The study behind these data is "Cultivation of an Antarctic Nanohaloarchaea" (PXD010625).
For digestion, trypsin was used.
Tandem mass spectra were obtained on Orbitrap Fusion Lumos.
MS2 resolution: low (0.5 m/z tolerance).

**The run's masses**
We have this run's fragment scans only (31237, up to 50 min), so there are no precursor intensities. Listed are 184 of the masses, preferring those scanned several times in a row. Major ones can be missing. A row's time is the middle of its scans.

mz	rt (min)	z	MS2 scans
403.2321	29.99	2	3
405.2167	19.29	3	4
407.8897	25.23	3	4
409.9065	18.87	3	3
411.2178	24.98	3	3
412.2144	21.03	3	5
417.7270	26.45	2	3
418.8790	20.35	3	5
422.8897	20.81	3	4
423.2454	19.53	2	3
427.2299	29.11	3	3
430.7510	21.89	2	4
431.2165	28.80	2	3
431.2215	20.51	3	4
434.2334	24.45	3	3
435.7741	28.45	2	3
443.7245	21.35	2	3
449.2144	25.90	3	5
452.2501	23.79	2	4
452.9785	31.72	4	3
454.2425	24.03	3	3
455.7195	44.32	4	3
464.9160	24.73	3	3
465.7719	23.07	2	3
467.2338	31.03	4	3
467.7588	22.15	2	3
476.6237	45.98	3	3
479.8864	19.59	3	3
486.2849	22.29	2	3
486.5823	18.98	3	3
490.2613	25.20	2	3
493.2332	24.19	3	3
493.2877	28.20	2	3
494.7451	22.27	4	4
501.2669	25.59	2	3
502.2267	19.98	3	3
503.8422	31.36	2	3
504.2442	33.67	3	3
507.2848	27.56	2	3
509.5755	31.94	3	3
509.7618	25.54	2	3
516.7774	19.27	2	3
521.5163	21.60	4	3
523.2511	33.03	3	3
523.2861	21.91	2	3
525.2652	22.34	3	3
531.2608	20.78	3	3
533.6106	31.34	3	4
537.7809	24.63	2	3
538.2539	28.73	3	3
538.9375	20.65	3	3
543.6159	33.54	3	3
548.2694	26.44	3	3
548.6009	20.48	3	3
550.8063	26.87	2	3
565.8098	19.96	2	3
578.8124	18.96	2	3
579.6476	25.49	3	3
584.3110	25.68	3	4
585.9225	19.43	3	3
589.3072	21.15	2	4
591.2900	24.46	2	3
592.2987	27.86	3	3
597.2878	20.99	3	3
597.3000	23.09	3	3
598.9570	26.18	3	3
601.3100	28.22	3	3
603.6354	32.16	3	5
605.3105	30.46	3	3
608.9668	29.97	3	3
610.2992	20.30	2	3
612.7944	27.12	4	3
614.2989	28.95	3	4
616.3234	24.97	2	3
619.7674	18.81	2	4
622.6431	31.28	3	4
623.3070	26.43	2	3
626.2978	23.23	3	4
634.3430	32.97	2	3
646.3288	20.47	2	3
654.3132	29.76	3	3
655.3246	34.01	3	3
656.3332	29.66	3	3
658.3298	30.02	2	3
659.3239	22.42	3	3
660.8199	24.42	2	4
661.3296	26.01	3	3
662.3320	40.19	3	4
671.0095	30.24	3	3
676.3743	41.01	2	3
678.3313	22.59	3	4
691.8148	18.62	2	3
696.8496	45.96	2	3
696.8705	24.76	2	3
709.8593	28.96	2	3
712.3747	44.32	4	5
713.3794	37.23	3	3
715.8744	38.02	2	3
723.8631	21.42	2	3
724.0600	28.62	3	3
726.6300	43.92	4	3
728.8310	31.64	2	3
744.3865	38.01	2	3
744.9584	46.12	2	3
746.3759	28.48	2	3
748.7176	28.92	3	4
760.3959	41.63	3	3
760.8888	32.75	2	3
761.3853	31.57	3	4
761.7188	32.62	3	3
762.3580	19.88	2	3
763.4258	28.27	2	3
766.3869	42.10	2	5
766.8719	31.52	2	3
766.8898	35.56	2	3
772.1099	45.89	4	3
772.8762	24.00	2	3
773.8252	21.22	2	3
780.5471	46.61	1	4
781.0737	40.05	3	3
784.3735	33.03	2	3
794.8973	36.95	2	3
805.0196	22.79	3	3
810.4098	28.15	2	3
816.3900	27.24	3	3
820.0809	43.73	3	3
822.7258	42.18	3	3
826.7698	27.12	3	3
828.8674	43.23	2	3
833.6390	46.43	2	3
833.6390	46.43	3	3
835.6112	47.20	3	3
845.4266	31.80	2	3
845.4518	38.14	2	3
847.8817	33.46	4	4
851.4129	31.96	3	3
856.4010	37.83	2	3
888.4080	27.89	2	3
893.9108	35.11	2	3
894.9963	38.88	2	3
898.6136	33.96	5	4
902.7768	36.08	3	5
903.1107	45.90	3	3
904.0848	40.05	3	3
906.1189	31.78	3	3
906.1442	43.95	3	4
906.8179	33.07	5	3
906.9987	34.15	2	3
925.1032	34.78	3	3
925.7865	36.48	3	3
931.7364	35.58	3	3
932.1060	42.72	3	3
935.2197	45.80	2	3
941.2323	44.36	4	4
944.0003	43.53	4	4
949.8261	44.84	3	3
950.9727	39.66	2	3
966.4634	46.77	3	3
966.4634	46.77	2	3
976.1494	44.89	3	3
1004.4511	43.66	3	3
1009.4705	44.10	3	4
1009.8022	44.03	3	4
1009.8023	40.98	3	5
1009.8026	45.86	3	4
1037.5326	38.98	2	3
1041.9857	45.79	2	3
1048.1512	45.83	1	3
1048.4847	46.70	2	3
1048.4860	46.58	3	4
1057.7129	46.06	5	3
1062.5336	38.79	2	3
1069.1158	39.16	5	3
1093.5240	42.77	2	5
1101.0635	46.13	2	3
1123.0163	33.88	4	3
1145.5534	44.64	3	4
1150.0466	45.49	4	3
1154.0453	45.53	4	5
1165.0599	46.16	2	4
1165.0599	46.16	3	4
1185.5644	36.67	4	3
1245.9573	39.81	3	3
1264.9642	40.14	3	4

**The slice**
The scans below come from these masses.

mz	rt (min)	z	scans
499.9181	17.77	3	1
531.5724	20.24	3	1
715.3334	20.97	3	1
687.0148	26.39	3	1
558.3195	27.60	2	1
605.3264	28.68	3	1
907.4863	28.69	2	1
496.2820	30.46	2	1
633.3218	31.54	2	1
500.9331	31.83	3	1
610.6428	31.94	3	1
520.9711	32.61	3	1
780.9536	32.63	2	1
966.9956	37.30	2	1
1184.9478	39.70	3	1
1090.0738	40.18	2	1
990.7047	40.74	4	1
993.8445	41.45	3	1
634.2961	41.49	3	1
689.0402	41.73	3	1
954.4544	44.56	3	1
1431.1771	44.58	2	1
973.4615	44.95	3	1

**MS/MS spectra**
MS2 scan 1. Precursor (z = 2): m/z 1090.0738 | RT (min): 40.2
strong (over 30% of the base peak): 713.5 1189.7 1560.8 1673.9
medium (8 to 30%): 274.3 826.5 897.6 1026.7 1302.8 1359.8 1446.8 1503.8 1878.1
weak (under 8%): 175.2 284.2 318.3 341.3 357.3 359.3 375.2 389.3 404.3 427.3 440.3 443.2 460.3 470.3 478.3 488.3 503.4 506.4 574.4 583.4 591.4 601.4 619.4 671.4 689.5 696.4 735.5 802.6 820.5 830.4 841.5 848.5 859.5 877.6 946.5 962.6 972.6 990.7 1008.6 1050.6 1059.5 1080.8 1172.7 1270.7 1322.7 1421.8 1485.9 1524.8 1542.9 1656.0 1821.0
Annotated peaks:
y1 175.2
y2 or a3 274.3
b3-H2O 284.2
b4-H2O 341.3
b4 359.3
y3 389.3
a5 478.3
b5-H2O 488.3
y4 503.4
b5 506.4
a6 591.4
b6-H2O 601.4
b6 619.4
y12-H2O²⁺ 671.4
y6-NH3 696.4
y6 713.5
b9-H2O 802.6
b9 820.5
y7 826.5
b10-H2O 859.5
b10 877.6
y8 897.6
a11 962.6
b11-H2O 972.6
b11 990.7
y9-H2O 1008.6
y9 1026.7
y10-NH3 1172.7
y10 1189.7
y11 1302.8
y12 1359.8
y13 1446.8
y14-H2O 1485.9
y14 1503.8
y15-H2O 1542.9
y15 1560.8
y16-H2O 1656.0
y16 1673.9
y17 1821.0
y18 1878.1
First choice: STIGFIGGSGIYEALPLNDVR (prob. 99%)

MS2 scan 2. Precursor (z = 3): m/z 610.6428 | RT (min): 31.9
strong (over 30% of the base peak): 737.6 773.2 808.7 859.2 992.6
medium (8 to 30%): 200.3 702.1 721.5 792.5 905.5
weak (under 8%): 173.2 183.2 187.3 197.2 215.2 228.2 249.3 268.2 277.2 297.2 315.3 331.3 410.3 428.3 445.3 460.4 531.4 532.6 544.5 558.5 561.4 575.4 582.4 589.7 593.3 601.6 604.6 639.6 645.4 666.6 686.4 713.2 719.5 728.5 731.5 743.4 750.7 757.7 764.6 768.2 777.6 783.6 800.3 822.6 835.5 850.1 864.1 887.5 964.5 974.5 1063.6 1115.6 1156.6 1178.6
Annotated peaks:
a2 187.3
b2 215.2
b3-H2O 268.2
b5-H2O 410.3
y3 460.4
y9²⁺ 544.5
y11²⁺ 666.6
y12²⁺ 702.1
y13²⁺ 737.6
b8 743.4
y14²⁺ 773.2
y15²⁺ 808.7
y16²⁺ 859.2
First choice: ITAAAADEAERAAEWVR (prob. 99%)

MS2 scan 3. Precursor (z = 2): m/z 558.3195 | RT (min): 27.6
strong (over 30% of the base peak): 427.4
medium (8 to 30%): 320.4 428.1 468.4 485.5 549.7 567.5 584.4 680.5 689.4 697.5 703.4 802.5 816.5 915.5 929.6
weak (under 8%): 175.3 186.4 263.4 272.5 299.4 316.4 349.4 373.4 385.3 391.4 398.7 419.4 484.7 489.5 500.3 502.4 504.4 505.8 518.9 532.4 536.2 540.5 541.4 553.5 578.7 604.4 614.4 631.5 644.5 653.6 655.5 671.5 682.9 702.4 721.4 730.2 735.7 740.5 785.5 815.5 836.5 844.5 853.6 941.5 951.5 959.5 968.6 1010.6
Annotated peaks:
y1 175.3
b3 320.4
a4 391.4
b4 419.4
y8²⁺ 427.4
y3 428.1
y4-NH3 468.4
y4 485.5
b5 532.4
y5-NH3 567.5
y5 584.4
b6 631.5
y6-NH3 680.5
y6 697.5
a8 816.5
y8-NH3 836.5
b8 844.5
y8 853.6
b9 941.5
y9-NH3 951.5
y9 968.6
First choice: FDGVLVGRPR (prob. 99%)

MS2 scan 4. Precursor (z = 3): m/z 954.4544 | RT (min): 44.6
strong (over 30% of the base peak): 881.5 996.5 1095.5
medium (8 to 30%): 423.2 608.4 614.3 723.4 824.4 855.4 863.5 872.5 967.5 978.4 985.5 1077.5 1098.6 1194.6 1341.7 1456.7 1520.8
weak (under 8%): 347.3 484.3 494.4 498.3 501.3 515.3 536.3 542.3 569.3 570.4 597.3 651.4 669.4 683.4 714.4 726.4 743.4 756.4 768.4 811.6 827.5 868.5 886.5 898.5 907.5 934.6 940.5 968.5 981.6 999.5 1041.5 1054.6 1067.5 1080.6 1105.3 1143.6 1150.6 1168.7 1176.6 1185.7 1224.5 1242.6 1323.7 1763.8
Annotated peaks:
y3 347.3
b5-NH3 484.3
y4 494.4
b5 501.3
b6-NH3 597.3
y5 608.4
b6 614.3
y6 723.4
b7-NH3 726.4
b7 743.4
y7 824.4
b8-NH3 855.4
y8-H2O 863.5
b8 872.5
y8 881.5
b9-H2O 967.5
y9-H2O 978.4
b9 985.5
y9 996.5
y10-H2O 1077.5
b10-H2O 1080.6
y10 1095.5
b10 1098.6
y11-H2O 1176.6
b11 1185.7
y11 1194.6
b12 1242.6
y12-H2O 1323.7
y12 1341.7
y13 1456.7
b14 1520.8
y16 1763.8
First choice: VTADNIEELISGYDFVVDGTDNFATR (prob. 99%)

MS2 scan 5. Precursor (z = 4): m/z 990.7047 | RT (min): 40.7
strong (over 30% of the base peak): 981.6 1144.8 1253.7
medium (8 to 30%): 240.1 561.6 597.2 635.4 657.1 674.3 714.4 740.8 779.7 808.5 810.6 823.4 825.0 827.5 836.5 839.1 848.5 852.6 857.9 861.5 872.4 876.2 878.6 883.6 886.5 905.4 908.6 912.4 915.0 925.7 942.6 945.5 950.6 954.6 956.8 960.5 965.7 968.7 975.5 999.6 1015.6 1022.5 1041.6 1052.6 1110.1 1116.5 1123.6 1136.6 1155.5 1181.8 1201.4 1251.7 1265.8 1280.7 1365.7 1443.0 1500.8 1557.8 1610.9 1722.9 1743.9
Annotated peaks:
y5 635.4
b7-H2O 714.4
y12²⁺ 779.7
b8-H2O 827.5
y7-NH3 861.5
y7 878.6
b9-H2O 942.6
b18-H2O²⁺ 950.6
b9 960.5
y15²⁺ 965.7
y24³⁺ 968.7
y8 1015.6
y18²⁺ 1116.5
y19²⁺ or b21²⁺ 1144.8
y20²⁺ 1201.4
y10 or y21²⁺ 1265.8
y25²⁺ 1500.8
y12 1557.8
y14 1743.9
First choice: VTLDDTSLDPDEEEIGGMLWADYEHLHENPSLYR (prob. 90%)

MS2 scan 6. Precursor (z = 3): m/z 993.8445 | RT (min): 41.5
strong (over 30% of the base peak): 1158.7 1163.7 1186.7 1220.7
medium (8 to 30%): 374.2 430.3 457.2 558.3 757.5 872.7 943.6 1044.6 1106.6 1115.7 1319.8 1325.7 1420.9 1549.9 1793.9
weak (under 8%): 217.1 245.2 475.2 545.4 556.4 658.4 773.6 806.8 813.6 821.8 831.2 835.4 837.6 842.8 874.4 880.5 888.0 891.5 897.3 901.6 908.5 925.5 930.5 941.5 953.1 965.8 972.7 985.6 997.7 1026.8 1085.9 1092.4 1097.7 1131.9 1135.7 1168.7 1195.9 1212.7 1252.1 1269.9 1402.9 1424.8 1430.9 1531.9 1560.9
Annotated peaks:
y4 430.3
y5 545.4
b11²⁺ 558.3
y6 658.4
y7 757.5
b7 773.6
b16²⁺ 831.2
b8 or y8 872.7
b17²⁺ 880.5
a9 901.6
y9-H2O 925.5
y9 943.6
b10 1044.6
b11-H2O 1097.7
y10 1106.6
b11 1115.7
a12 1158.7
y11 1163.7
b12-H2O 1168.7
b12 1186.7
y12 1220.7
y13 1319.8
y14 1420.9
b14 1430.9
y15 1549.9
y17 1793.9
First choice: ALRPYATVGDAAPFETVGGYADVLDALAR (prob. 99%)

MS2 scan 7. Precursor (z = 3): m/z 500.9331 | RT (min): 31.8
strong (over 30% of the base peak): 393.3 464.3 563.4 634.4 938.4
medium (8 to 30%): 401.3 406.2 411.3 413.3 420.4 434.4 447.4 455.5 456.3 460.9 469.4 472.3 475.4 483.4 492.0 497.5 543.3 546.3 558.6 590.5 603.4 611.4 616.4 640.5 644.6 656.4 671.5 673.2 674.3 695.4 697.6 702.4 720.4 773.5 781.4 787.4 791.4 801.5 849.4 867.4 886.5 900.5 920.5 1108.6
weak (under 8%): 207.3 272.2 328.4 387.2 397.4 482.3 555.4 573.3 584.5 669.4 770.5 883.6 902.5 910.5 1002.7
Annotated peaks:
y3 393.3
b7²⁺ 434.4
b8-H2O²⁺ 460.9
y4 464.3
b4-H2O 472.3
y9-H2O²⁺ 497.5
y5 563.4
b5-H2O 573.3
y6 634.4
y12²⁺ 669.4
b6-H2O 702.4
b6 720.4
y7 781.4
b7-H2O 849.4
b7 867.4
y8 910.5
b8-H2O 920.5
b8 938.4
y10 or b10 1108.6
First choice: YTKPTEFAVAFAR (prob. 99%)

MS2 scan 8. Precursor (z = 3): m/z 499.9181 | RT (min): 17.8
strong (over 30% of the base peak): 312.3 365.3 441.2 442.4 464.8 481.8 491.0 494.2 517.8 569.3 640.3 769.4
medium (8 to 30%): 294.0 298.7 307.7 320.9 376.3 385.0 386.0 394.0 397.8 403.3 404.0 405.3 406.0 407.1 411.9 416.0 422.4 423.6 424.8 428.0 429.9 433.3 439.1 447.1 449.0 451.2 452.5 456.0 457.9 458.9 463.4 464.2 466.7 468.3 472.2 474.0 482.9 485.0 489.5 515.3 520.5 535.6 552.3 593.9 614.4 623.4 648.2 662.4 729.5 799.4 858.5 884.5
Annotated peaks:
b5²⁺ 307.7
y2 312.3
b6²⁺ 365.3
b7²⁺ 429.9
y3 441.2
precursor-H2O³⁺ 494.2
b4 515.3
y4 569.3
b10²⁺ 593.9
b5 614.4
y5 640.3
b11²⁺ 662.4
b6 729.5
y6 769.4
b7 858.5
First choice: TREKVDEAQEHR (prob. 99%)

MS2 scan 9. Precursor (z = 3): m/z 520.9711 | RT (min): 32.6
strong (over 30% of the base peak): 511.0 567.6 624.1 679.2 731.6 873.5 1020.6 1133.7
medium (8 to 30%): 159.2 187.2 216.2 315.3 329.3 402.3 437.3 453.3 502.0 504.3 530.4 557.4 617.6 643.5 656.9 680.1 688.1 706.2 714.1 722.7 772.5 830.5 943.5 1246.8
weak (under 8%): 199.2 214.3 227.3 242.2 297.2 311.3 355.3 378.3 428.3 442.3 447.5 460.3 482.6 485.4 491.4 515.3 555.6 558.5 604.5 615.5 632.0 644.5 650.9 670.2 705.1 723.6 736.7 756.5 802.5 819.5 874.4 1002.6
Annotated peaks:
a2 159.2
b2 187.2
y3 315.3
y4 402.3
b4 428.3
y8²⁺ 437.3
y9-H2O²⁺ 502.0
y9²⁺ 511.0
y5 530.4
y10²⁺ 567.6
y11²⁺ or b11²⁺ 624.1
y6 643.5
y6 isotope 644.5
y12²⁺ 688.1
y13²⁺ 731.6
y7 772.5
y8 873.5
y8 isotope 874.4
y9-H2O 1002.6
y9 1020.6
y10 1133.7
y11 or b11 1246.8
First choice: VSQLIFTELKSPAK (prob. 99%)

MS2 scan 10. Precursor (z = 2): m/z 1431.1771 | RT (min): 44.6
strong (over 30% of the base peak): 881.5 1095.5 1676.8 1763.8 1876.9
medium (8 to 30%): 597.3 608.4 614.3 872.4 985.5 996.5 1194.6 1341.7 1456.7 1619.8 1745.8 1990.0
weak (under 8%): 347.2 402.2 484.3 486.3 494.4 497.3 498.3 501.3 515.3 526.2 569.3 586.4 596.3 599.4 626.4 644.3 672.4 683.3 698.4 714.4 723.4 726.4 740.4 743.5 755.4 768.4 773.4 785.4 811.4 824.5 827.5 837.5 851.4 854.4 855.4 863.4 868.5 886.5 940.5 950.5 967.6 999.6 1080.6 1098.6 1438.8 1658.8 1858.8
Same neutral mass as scan 4, in a different charge state and at about the same time. Recurring here: scan 4's y7, y8, y9, y10, y11, y12, y13 and y16.
Annotated peaks:
y3 347.2
b5-NH3 484.3
y4 494.4
b5 501.3
a6 586.4
b6-H2O 596.3
b6-NH3 597.3
y5 608.4
b6 614.3
y6 723.4
b7-NH3 726.4
b7 743.5
y7 824.5
b8-H2O 854.4
y8-H2O 863.4
b8 872.4
y8 881.5
b9-H2O 967.6
b9 985.5
y9 996.5
b10-H2O 1080.6
y10 1095.5
b10 1098.6
y11 1194.6
y12 1341.7
y13-H2O 1438.8
y13 1456.7
y14 1619.8
y15-H2O 1658.8
y15 1676.8
y16-H2O 1745.8
y16 1763.8
y17-H2O 1858.8
y17 1876.9
y18 1990.0
First choice: VTADNIEELISGYDFVVDGTDNFATR (prob. 99%)

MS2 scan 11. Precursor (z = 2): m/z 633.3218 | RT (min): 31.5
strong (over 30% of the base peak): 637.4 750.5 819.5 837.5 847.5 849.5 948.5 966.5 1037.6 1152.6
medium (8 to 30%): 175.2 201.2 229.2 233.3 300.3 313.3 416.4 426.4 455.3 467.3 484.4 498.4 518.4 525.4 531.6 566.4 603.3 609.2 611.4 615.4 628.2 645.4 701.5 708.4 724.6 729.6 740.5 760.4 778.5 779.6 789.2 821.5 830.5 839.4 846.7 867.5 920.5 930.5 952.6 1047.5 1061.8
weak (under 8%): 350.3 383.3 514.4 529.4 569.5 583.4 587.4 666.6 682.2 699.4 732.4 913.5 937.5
Annotated peaks:
y1 175.2
a2 201.2
b2 229.2
b3 300.3
y3 467.3
y4 566.4
b6-H2O 611.4
y5 637.4
b7-H2O 682.2
y6-H2O 732.4
y6 750.5
y7 837.5
y8 966.5
y9 1037.6
y10 1152.6
First choice: LDAESLAVYER (prob. 99%)

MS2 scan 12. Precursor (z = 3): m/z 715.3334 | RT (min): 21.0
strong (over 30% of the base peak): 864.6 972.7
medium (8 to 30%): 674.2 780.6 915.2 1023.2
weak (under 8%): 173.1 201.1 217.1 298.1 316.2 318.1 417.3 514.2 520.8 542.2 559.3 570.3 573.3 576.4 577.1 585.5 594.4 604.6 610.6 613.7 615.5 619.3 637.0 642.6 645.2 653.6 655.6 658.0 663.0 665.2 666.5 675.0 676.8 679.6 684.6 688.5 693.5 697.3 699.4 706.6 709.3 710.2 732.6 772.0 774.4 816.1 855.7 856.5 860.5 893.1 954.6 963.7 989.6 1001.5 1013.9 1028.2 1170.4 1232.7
Annotated peaks:
a2 173.1
b2 201.1
b3 316.2
b4 417.3
y14³⁺ 520.8
y5 559.3
y12²⁺ 674.2
y7 774.4
y14²⁺ 780.6
y15²⁺ 816.1
y16²⁺ 864.6
y17²⁺ 915.2
y18²⁺ 972.7
y19²⁺ 1023.2
First choice: VTDTPAPDSQRSDSQPSEAR (prob. 90%)

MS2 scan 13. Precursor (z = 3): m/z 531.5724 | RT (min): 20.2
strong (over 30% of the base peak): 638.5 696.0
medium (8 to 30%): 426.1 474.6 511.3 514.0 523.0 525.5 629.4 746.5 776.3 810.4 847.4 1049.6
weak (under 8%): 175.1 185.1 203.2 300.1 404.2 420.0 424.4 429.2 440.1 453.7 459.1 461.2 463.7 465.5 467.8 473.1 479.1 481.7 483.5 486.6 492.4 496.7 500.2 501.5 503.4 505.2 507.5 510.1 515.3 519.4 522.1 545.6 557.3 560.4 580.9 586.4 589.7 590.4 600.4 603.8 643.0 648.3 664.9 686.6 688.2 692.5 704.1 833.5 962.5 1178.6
Annotated peaks:
b2-H2O 185.1
b2 203.2
y3 404.2
y7²⁺ 424.4
y11³⁺ 426.1
y8²⁺ 481.7
y4 519.4
y9²⁺ 525.5
y11-H2O²⁺ 629.4
y11²⁺ 638.5
y5 648.3
y12²⁺ 696.0
y13²⁺ 746.5
y6 776.3
y7 847.4
y8 962.5
y9 1049.6
y10 1178.6
First choice: TTDPESDAKEDTQR (prob. 99%)

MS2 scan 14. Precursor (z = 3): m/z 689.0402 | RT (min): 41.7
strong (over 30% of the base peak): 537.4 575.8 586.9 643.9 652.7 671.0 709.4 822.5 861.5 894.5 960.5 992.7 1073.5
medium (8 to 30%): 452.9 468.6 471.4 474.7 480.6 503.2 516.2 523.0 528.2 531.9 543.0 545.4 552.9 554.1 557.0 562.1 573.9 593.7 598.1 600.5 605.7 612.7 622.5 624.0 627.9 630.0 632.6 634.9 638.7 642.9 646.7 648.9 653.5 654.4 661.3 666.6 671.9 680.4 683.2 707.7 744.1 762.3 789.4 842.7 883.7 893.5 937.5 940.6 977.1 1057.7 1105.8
Annotated peaks:
b9²⁺ 537.4
b10²⁺ 586.9
b11²⁺ 622.5
y13²⁺ 652.7
b13²⁺ or y14-H2O²⁺ 707.7
y7 709.4
b6 762.3
y8 822.5
b7 861.5
y9 893.5
b8 960.5
y10 992.7
b9 1073.5
y11 1105.8
First choice: LYQNDQVVLVALGSFGVSR (prob. 99%)

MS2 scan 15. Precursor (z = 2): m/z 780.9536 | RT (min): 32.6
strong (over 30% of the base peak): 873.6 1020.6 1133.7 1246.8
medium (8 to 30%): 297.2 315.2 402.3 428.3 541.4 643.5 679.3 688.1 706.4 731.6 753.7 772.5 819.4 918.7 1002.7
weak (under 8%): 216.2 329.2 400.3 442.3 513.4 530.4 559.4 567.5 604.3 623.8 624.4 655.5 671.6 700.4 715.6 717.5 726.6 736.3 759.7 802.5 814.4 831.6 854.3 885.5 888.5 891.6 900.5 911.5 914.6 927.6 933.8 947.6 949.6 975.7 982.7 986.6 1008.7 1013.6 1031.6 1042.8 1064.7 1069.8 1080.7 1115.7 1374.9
The same neutral mass as scan 9, at another charge and at about the same time. Shared peaks include that scan's y5, y6, y8, y9, y10, y10²⁺, y12²⁺ and y13²⁺.
Annotated peaks:
b3-H2O or y3-H2O 297.2
b3 or y3 315.2
a4 400.3
y4 402.3
b4 428.3
y5 530.4
b5 541.4
y10²⁺ 567.5
y6 643.5
b6-NH3 671.6
y12²⁺ 688.1
y13²⁺ 731.6
y8 873.6
b8-H2O 900.5
b8 918.7
y9-H2O 1002.7
b9-H2O 1013.6
y9 1020.6
b9 1031.6
y10-H2O 1115.7
y10 1133.7
y11 1246.8
y12 1374.9
First choice: VSQLIFTELKSPAK (prob. 99%)

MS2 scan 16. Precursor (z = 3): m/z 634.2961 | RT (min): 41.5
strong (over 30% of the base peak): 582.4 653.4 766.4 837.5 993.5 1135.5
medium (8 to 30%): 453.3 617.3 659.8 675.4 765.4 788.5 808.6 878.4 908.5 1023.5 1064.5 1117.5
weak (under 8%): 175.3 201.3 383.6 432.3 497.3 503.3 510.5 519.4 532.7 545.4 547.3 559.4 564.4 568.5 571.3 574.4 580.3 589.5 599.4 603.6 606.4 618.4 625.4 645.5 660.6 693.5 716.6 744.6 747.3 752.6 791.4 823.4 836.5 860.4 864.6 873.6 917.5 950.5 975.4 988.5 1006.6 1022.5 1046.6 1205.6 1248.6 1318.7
Annotated peaks:
y1 175.3
y3 453.3
b9²⁺ 497.3
b10²⁺ 532.7
y4-H2O 564.4
b11²⁺ 568.5
y4 582.4
y11-H2O²⁺ 617.3
y5 653.4
b7-H2O 747.3
b7 765.4
y6 766.4
y7 837.5
b8 878.4
y8 908.5
b9-H2O 975.4
b9 993.5
y9 1023.5
b10-H2O 1046.6
b10 1064.5
b11-H2O 1117.5
b11 1135.5
b12 1248.6
First choice: GKSDDFDLDAALAEFMR (prob. 99%)

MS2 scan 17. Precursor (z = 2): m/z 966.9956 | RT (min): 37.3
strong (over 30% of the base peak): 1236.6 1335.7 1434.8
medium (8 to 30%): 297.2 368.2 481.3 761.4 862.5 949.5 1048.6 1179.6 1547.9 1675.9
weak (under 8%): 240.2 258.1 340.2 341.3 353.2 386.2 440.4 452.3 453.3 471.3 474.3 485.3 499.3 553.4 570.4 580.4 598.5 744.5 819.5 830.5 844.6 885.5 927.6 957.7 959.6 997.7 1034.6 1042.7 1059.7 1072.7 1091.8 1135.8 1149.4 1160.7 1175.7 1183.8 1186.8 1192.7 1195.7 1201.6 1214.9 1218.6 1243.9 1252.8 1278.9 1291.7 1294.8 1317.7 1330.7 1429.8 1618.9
Annotated peaks:
b2-H2O 240.2
b2 258.1
b3-H2O 297.2
b4-H2O 368.2
a5 471.3
b5-H2O 481.3
a6 570.4
b6-H2O 580.4
b6 598.5
y6 761.4
y7-H2O 844.6
y7 862.5
b9 885.5
y8 949.5
y9 1048.6
y10 1179.6
y11-H2O 1218.6
y11 1236.6
b13-NH3 1252.8
y12-H2O 1317.7
y12 1335.7
y13 1434.8
y14 1547.9
y15 1618.9
y16 1675.9
First choice: EQGAIVVGMVSTPFNVER (prob. 99%)

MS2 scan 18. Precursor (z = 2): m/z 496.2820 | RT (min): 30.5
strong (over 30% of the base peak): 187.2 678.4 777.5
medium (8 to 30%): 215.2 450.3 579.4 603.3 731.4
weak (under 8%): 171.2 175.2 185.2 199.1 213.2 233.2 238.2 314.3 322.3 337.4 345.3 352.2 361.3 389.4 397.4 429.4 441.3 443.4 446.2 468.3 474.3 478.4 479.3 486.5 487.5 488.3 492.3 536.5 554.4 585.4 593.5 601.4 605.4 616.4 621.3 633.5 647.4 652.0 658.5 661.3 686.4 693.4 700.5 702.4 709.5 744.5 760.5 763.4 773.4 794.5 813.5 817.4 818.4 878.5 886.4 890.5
Annotated peaks:
y1 175.2
a2 187.2
b2 215.2
b3 314.3
y2 322.3
y3 450.3
y4 579.4
y5-NH3 661.3
y5 678.4
y6-NH3 760.5
y6 777.5
b7 817.4
b7 isotope 818.4
y7 890.5
First choice: TLVVEQFR (prob. 99%)

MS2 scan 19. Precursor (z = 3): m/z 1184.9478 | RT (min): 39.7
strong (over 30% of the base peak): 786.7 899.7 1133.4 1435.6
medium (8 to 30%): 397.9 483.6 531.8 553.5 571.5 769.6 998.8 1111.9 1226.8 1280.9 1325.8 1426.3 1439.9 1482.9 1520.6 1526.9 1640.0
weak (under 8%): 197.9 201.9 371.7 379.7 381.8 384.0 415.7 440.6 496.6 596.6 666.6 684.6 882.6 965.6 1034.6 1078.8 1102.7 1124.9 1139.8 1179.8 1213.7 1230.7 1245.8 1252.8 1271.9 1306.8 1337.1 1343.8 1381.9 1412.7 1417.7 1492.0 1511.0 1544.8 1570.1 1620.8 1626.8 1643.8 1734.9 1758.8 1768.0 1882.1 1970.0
Annotated peaks:
b5-H2O 496.6
b6-H2O 553.5
b6 571.5
b7 684.6
y7-NH3 769.6
y7 786.7
y8-NH3 882.6
y8 899.7
y9 or y18²⁺ 998.8
y10 1111.9
y21²⁺ 1179.8
y11 1226.8
y23-H2O²⁺ 1271.9
y23²⁺ 1280.9
y12 1325.8
y26-H2O²⁺ 1426.3
y26²⁺ 1435.6
y13 1439.9
y27-H2O²⁺ 1482.9
y27²⁺ 1492.0
y28²⁺ 1520.6
y14 1526.9
y29²⁺ 1570.1
y30²⁺ 1620.8
y15 1640.0
y17 1882.1
First choice: EAITVGIPVIAMC(+57.02)DSNNQLSNVDLVIPTNNKGR (prob. 99%)

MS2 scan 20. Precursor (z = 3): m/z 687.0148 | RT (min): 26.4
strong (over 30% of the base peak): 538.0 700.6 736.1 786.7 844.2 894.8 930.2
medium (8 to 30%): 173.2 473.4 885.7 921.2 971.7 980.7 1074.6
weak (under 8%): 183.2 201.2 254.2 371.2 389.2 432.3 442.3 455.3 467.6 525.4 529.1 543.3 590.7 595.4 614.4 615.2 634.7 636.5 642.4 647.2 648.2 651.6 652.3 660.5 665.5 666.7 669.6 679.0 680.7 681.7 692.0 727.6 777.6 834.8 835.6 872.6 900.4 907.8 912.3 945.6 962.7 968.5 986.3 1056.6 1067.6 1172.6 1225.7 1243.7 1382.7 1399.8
Annotated peaks:
a2 173.2
b2-H2O 183.2
b2 201.2
b3-H2O 254.2
y3 432.3
y8²⁺ 473.4
y9²⁺ 538.0
y10²⁺ 595.4
b7-H2O 642.4
y12²⁺ 700.6
y13²⁺ 736.1
y14²⁺ 786.7
y15²⁺ 844.2
y16-H2O²⁺ 885.7
y16²⁺ 894.8
y17-H2O²⁺ 921.2
y17²⁺ 930.2
y8 945.6
y18-H2O²⁺ 971.7
y18²⁺ 980.7
y9-H2O 1056.6
y9 1074.6
y10-NH3 1172.6
y12-NH3 1382.7
y12 1399.8
First choice: VTATDTAPIDEPVTTDTRR (prob. 99%)

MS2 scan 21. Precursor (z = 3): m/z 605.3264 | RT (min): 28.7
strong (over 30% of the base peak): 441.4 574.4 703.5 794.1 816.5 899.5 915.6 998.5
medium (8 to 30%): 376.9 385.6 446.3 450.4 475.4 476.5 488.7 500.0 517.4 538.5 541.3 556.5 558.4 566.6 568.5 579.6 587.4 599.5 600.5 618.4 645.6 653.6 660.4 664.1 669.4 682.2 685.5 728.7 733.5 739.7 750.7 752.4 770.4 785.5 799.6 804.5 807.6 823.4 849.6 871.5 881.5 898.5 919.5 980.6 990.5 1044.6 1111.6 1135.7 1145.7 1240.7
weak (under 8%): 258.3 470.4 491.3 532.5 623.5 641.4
Annotated peaks:
y2-NH3 258.3
b8-H2O²⁺ 441.4
b8²⁺ 450.4
b4 470.4
y4 475.4
y4 isotope 476.5
b9²⁺ 500.0
b5 541.3
b10²⁺ 556.5
y5 574.4
precursor-H2O³⁺ 599.5
a6 641.4
b6 669.4
y6-H2O 685.5
y6 703.5
b7-H2O 752.4
b7 or b14²⁺ 770.4
y7 816.5
b8-H2O 881.5
b8 899.5
y8 915.6
b9-H2O 980.6
b9 998.5
y9 1044.6
b10 1111.6
y10 1145.7
b11 1240.7
First choice: RPESAQTEVLEVTVQK (prob. 99%)

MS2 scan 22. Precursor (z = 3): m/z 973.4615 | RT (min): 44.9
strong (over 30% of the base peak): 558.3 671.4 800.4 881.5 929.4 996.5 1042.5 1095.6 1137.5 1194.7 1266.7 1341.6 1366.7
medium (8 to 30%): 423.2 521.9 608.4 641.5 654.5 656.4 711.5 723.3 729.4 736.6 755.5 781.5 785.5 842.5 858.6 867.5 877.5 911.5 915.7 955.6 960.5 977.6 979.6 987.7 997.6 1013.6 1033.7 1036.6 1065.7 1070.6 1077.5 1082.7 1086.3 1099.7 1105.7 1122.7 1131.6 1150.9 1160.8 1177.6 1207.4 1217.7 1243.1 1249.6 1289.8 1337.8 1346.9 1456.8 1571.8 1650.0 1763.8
Against scan 4, the neutral mass is about 57.02 Da heavier. The peaks in common include that scan's y6, y8, y9, y10, y11, y12, y13 and y16. Moved by the same mass: scan 4's b5 to 558.3, b6 to 671.4, b7 to 800.4, b8 to 929.4, b9 to 1042.5.
Annotated peaks:
b5 558.3
y5 608.4
b6 671.4
y6 723.3
b7 800.4
y8 881.5
b8-H2O 911.5
b8 929.4
y9 996.5
y9 isotope 997.6
b9 1042.5
y10-H2O 1077.5
y10 1095.6
b10-H2O 1137.5
y11-NH3 1177.6
y11 1194.7
y12 1341.6
y13 1456.8
y16 1763.8
First choice: (+57.02)-VTADNIEELISGYDFVVDGTDNFATR (prob. 70%)

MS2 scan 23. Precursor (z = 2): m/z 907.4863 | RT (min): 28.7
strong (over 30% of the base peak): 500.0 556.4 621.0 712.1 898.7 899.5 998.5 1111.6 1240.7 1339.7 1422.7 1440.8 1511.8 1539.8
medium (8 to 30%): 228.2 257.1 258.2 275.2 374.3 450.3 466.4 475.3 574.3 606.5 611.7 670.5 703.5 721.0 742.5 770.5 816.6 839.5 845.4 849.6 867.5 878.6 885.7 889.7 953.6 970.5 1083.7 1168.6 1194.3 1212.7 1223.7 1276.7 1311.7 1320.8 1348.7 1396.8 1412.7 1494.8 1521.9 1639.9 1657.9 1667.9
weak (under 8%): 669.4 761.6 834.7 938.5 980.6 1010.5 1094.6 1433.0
The same neutral mass as scan 21, at another charge and at about the same time. Recurring here: that scan's b9²⁺, b10, b10²⁺, b11, y4, y5, y6 and y7.
Annotated peaks:
y2-H2O 257.1
y2-NH3 258.2
y2 275.2
y3 374.3
b8²⁺ 450.3
y4 475.3
b9²⁺ 500.0
b10²⁺ 556.4
y5 574.3
b11²⁺ 621.0
b6 669.4
b12²⁺ 670.5
y6 703.5
b13²⁺ 721.0
b14-H2O²⁺ 761.6
b7 770.5
y7 816.6
b15²⁺ 834.7
precursor-H2O²⁺ 898.7
a9 970.5
b9-H2O 980.6
b9 998.5
a10 1083.7
b10-NH3 1094.6
b10 1111.6
a11 1212.7
b11-NH3 1223.7
b11 1240.7
a12 1311.7
b12 1339.7
a13 1412.7
b13-H2O 1422.7
b13 1440.8
b14-H2O 1521.9
b14 1539.8
y15-H2O or a15 1639.9
y15 1657.9
b15 1667.9
First choice: RPESAQTEVLEVTVQK (prob. 99%)

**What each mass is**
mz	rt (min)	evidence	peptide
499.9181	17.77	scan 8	TREKVDEAQEHR
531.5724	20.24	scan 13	TTDPESDAKEDTQR
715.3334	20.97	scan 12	VTDTPAPDSQRSDSQPSEAR
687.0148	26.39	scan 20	VTATDTAPIDEPVTTDTRR
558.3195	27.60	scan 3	FDGVLVGRPR
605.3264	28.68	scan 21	RPESAQTEVLEVTVQK
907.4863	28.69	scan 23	RPESAQTEVLEVTVQK
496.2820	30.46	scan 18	TLVVEQFR
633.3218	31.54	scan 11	LDAESLAVYER
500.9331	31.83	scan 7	YTKPTEFAVAFAR
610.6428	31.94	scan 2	ITAAAADEAERAAEWVR
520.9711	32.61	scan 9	VSQLIFTELKSPAK
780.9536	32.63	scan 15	VSQLIFTELKSPAK
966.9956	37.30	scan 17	EQGAIVVGMVSTPFNVER
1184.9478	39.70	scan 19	EAITVGIPVIAMC(+57.02)DSNNQLSNVDLVIPTNNKGR
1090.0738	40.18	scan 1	STIGFIGGSGIYEALPLNDVR
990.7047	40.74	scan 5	VTLDDTSLDPDEEEIGGMLWADYEHLHENPSLYR
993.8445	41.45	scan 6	ALRPYATVGDAAPFETVGGYADVLDALAR
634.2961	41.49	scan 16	GKSDDFDLDAALAEFMR
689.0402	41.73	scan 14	LYQNDQVVLVALGSFGVSR
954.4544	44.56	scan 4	VTADNIEELISGYDFVVDGTDNFATR
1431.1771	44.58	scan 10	VTADNIEELISGYDFVVDGTDNFATR
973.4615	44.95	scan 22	(+57.02)-VTADNIEELISGYDFVVDGTDNFATR (uncertain)